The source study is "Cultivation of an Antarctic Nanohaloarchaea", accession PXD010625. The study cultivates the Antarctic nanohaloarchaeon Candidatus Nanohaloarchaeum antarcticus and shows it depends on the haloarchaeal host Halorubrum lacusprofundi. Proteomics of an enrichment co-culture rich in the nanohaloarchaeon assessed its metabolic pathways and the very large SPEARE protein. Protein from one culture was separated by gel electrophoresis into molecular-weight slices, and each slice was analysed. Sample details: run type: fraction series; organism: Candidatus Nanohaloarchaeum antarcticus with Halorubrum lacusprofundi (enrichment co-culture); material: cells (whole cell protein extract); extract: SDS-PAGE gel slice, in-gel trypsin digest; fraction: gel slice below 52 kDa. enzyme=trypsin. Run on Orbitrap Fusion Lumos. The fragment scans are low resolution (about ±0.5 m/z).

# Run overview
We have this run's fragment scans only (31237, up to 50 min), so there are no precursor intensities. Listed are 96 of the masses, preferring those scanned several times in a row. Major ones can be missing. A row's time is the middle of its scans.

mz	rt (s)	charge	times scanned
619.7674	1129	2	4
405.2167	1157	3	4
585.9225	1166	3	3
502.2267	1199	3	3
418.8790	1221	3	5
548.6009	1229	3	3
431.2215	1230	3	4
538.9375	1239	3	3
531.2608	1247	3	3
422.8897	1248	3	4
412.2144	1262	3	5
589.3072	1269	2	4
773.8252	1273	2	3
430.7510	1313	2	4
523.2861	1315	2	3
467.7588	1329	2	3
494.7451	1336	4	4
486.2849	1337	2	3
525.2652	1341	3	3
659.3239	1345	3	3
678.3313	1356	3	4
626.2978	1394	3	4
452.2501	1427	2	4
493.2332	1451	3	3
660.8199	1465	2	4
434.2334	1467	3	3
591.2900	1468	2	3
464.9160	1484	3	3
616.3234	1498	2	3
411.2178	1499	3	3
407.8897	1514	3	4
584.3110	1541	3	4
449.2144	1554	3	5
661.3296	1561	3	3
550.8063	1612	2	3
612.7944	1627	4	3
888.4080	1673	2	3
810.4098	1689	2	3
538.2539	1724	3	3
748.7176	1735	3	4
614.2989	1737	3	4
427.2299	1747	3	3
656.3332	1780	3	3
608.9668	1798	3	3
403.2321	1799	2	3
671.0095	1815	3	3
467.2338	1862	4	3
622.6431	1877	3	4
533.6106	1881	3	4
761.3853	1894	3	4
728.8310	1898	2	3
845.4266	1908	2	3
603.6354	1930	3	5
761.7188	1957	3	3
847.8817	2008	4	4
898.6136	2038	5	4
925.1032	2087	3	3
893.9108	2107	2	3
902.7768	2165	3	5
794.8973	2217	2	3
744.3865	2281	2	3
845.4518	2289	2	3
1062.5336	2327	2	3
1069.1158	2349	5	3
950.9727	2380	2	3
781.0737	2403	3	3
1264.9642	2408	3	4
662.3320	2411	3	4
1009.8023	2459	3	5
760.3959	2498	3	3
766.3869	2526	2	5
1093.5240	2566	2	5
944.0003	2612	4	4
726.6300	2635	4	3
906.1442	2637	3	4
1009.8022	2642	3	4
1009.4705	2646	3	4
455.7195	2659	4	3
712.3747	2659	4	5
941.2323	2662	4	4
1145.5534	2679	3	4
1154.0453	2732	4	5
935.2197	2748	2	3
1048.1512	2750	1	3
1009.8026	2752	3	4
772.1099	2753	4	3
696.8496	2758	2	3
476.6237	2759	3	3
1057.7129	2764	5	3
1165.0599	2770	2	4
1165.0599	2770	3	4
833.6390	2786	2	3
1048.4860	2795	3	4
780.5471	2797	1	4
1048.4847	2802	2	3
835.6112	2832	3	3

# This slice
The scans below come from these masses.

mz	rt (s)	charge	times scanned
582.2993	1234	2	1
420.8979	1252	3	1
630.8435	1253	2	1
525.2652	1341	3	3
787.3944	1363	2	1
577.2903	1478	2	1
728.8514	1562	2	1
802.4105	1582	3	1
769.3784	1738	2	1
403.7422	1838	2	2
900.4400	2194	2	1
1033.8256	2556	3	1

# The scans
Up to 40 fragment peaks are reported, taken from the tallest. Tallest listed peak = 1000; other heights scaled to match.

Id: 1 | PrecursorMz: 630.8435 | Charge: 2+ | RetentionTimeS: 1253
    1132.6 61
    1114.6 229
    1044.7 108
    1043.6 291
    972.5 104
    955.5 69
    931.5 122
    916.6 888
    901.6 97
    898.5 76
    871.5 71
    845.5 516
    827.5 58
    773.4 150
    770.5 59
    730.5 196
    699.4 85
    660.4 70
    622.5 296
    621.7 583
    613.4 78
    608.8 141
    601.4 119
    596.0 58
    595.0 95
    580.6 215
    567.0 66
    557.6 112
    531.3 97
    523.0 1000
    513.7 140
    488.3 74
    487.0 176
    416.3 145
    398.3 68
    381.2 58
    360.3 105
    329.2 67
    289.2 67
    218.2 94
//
Putative peptide: TDKADELKAAAK, secure, 99%
Explained peaks:
y2	218.2
y3	289.2
y4	360.3
b4-18	398.3
b4	416.3
b9^2	487.0
y5	488.3
y10^2	523.0
b5	531.3
y11^2	580.6
y6	601.4
parent-18^2	621.7
b6	660.4
y7	730.5
b7	773.4
y8-18	827.5
y8	845.5
y9-18	898.5
b8	901.6
y9	916.6
b9-17	955.5
b9	972.5
b10	1043.6
y10	1044.7
b11	1114.6

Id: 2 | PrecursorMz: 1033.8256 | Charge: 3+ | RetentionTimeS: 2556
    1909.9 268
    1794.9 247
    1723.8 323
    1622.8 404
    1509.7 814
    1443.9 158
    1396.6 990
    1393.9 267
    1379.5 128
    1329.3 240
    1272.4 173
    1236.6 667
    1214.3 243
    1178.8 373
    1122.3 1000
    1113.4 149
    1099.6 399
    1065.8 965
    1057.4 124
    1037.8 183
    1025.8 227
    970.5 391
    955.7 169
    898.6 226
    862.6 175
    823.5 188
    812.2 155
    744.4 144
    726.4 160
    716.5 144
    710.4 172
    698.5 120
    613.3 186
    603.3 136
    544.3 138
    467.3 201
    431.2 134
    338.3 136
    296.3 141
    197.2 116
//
Putative peptide: ITVEDDAIIGYDATLLC(cam)HEFLQDEYR, secure, 99%
Explained peaks:
b2-18	197.2
b3-18	296.3
y2	338.3
y3	467.3
y5	710.4
a7	716.5
b7-18	726.4
b7	744.4
y12^2	812.2
y6	823.5
y13^2	862.6
y15^2	955.7
y7 or b9	970.5
y17^2 or b19^2	1065.8
y8	1099.6
y18^2	1122.3
y19^2	1178.8
y20^2	1214.3
y9	1236.6
y22^2	1329.3
y10-17	1379.5
y23^2	1393.9
y10	1396.6
y11	1509.7
y12	1622.8
y13	1723.8
y14	1794.9
y15	1909.9

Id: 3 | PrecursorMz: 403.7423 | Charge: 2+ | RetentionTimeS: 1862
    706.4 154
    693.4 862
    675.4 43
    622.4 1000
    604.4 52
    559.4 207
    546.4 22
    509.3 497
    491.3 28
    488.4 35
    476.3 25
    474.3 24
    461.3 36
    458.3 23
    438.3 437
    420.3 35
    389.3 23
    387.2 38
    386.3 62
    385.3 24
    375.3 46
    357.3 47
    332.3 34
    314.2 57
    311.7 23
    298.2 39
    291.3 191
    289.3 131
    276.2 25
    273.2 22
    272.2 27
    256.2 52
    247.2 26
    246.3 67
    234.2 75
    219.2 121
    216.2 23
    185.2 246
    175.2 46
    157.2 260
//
Putative peptide: LALAFGSK, secure, 99%
Explained peaks:
a2	157.2
b2	185.2
y2-18	216.2
y2	234.2
y3	291.3
b3	298.2
y6^2	311.7
y4-18	420.3
y4	438.3
a5	488.4
y5-18	491.3
y5	509.3
y6-18	604.4
y6	622.4
y7-18	675.4
y7	693.4

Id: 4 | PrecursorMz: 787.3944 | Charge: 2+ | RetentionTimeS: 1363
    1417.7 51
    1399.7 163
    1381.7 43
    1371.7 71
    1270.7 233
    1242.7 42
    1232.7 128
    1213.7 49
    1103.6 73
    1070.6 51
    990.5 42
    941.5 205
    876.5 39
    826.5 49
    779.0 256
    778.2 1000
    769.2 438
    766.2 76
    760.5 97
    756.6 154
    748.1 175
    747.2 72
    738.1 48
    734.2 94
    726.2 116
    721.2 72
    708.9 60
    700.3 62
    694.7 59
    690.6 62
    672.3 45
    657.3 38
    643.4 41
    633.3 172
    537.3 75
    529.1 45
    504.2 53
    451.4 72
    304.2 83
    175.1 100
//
Putative peptide: K(cam)RELIEDEAEER, uncertain, 50%; alternatively (cam)-KRELIEDEAEER, outside chance, 35%; alternatively something else, outside chance, 15%
Same sequence; the site is what is uncertain.
Explained peaks (top candidate):
y1	175.1
y2	304.2
y4	504.2
y5	633.3
parent-18^2	778.2
b6	826.5
b7	941.5
y8	990.5
b8	1070.6
y9	1103.6
y10	1232.7
a10	1242.7
b10	1270.7
b11-18	1381.7
b11	1399.7

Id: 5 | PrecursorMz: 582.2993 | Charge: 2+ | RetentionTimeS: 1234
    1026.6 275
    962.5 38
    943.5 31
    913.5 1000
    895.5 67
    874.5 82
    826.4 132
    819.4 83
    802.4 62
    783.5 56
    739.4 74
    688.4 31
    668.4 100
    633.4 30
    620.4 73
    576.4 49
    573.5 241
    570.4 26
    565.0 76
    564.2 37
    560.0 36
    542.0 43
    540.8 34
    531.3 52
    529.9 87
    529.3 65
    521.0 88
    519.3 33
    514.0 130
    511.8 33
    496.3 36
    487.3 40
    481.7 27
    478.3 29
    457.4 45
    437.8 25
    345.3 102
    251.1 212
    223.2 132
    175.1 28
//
Putative peptide: HLSSAHADLGR, secure, 99%
Explained peaks:
y1	175.1
a2	223.2
b2	251.1
y3	345.3
y9^2	457.4
b5-18	478.3
b5	496.3
y10^2	514.0
y5	531.3
parent-18^2	573.5
b6	633.4
y6	668.4
y7	739.4
b8-17	802.4
b8	819.4
y8	826.4
y9-18	895.5
y9	913.5
y10	1026.6

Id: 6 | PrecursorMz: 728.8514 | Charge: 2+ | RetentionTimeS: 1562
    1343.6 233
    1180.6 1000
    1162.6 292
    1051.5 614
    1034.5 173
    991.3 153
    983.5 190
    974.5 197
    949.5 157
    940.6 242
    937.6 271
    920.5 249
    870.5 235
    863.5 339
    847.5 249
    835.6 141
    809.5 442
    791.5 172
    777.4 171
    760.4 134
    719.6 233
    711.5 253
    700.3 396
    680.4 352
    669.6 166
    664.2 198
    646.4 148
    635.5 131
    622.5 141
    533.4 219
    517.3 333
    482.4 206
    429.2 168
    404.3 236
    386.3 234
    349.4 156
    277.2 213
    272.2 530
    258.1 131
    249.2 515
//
Putative peptide: LYENQEYIEQK, secure, 99%
Explained peaks:
a2	249.2
y2-17	258.1
b2	277.2
y3-18	386.3
y3	404.3
y4	517.3
y5	680.4
b6-17	760.4
b6	777.4
y6-18	791.5
y6	809.5
y7-17	920.5
y7	937.6
b7	940.6
y8-17	1034.5
y8	1051.5
y9-18	1162.6
y9	1180.6
y10	1343.6

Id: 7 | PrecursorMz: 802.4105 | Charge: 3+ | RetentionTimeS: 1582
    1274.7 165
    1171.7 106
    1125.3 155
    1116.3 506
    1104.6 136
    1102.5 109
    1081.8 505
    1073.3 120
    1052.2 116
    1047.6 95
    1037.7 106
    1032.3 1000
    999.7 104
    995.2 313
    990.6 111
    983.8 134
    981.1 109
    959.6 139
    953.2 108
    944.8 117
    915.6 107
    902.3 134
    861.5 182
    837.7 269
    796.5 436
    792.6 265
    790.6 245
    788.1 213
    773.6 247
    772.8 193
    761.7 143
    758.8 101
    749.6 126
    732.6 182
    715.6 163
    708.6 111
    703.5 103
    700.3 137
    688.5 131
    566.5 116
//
Putative peptide: SRVPYEEGGRGINTVSSQAIER, secure, 99%
Explained peaks:
b10^2	566.5
y6	703.5
b13^2	708.6
y7	790.6
parent-18^3	796.5
y16^2	837.7
b7	861.5
y17^2	902.3
b18^2	959.6
y18^2	983.8
y9	990.6
b19^2	995.2
y19^2	1032.3
y20^2	1081.8
y10	1104.6
b21^2	1116.3
y12	1274.7

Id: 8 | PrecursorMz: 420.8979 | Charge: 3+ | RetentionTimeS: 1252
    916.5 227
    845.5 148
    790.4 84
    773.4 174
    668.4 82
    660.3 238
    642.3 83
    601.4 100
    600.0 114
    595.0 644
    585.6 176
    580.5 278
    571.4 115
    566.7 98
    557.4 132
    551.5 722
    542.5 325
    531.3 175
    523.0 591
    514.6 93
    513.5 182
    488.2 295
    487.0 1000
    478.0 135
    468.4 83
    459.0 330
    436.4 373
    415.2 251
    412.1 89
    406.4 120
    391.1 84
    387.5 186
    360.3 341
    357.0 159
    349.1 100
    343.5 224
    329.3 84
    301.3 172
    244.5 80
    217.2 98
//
The same neutral mass as scan 1, at another charge and at about the same time. Shared peaks include scan 1's b9^2, y4, y5, y6, y8, y9, y10^2 and y11^2.
Putative peptide: TDKADELKAAAK, secure, 99%
Explained peaks:
b2	217.2
y7^3	244.5
y6^2 or b8^3	301.3
y4	360.3
b7^2 or y11^3	387.5
parent-18^3	415.2
y9^2	459.0
b9-18^2	478.0
b9^2	487.0
y5	488.2
b10-18^2	513.5
y10^2	523.0
b5	531.3
y11^2	580.5
y6	601.4
b6-18	642.3
b6	660.3
b7	773.4
y8	845.5
y9	916.5

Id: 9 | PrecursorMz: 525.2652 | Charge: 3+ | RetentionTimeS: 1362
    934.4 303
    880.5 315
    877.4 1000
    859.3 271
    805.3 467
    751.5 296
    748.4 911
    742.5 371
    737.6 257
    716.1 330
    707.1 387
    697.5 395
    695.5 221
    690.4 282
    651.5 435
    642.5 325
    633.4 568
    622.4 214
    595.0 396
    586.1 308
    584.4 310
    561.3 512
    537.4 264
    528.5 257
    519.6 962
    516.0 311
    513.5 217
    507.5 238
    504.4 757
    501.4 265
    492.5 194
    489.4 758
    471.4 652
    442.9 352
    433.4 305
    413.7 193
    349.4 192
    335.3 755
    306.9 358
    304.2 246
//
Putative peptide: KRE(cam)LIEDEAEER, outside chance, 25%; alternatively (cam)-KRELIEDEAEER, outside chance, 20%; alternatively K(cam)RELIEDEAEER, outside chance, 10%; alternatively something else, uncertain, 45%
Same sequence; the site is what is uncertain.
Explained peaks (top candidate):
y2	304.2
b5^2	349.4
b6^2	413.7
b7^2	471.4
y4	504.4
parent-18^3	519.6
b4	584.4
y5	633.4
b5	697.5
y6	748.4
y7	877.4

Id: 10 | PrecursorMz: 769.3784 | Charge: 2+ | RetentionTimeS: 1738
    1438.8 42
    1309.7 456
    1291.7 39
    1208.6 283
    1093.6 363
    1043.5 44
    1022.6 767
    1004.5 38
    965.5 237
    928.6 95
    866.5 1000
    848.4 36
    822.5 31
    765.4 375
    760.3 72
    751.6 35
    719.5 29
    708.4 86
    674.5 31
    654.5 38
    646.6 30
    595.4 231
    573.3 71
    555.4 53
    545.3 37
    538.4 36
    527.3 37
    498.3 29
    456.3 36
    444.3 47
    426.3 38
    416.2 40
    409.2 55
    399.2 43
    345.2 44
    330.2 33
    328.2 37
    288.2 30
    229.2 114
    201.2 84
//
Putative peptide: VETDAGVTGIGEAYR, secure, 99%
Explained peaks:
a2	201.2
b2	229.2
b3	330.2
y3	409.2
b5-18	498.3
a6	545.3
b6-18	555.4
b6	573.3
y5	595.4
b7-18	654.5
y6	708.4
y7	765.4
y8-18	848.4
y8	866.5
y9	965.5
y10-18	1004.5
y10	1022.6
y11	1093.6
y12	1208.6
y13-18	1291.7
y13	1309.7
y14	1438.8

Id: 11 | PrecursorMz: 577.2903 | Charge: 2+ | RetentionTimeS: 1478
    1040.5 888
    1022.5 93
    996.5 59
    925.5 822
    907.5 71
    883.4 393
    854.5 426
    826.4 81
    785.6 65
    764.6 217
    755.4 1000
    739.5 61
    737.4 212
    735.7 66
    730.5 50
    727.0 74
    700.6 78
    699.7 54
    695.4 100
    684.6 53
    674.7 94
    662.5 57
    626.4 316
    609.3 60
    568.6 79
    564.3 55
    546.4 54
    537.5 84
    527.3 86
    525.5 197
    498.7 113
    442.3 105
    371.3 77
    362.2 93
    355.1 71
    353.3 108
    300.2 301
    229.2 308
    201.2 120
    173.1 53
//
Putative peptide: IDAVETYNTK, secure, 99%
Explained peaks:
a2	201.2
b2	229.2
b3	300.2
y3	362.2
a4	371.3
y4	525.5
parent-18^2	568.6
y5-17	609.3
y5	626.4
y6-18	737.4
y6	755.4
y7	854.5
y8-18	907.5
y8	925.5
y9-18	1022.5
y9	1040.5

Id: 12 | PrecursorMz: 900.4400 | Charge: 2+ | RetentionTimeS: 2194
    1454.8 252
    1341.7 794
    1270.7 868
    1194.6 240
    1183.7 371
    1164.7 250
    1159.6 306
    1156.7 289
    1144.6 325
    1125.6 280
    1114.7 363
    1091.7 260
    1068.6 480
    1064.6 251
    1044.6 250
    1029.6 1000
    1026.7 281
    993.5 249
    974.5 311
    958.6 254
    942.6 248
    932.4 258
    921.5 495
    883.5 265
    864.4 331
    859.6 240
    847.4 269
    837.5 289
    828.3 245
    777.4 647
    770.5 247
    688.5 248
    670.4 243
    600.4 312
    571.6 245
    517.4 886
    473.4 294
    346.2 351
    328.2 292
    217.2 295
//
Putative peptide: MITLASDFGSPYPAAMK, secure, 99%
Explained peaks:
a2	217.2
b3-18	328.2
b3	346.2
y5	517.4
y7	777.4
y8-17	847.4
y8	864.4
y9	921.5
y10	1068.6
y11	1183.7
y12	1270.7
y13	1341.7
y14	1454.8

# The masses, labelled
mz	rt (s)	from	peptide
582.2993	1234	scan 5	HLSSAHADLGR
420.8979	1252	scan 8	TDKADELKAAAK
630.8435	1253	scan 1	TDKADELKAAAK
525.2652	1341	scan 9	KRE(cam)LIEDEAEER (only a guess)
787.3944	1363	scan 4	K(cam)RELIEDEAEER (site uncertain)
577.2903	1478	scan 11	IDAVETYNTK
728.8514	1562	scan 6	LYENQEYIEQK
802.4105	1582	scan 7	SRVPYEEGGRGINTVSSQAIER
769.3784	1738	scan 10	VETDAGVTGIGEAYR
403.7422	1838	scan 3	LALAFGSK
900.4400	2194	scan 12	MITLASDFGSPYPAAMK
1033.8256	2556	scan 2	ITVEDDAIIGYDATLLC(cam)HEFLQDEYR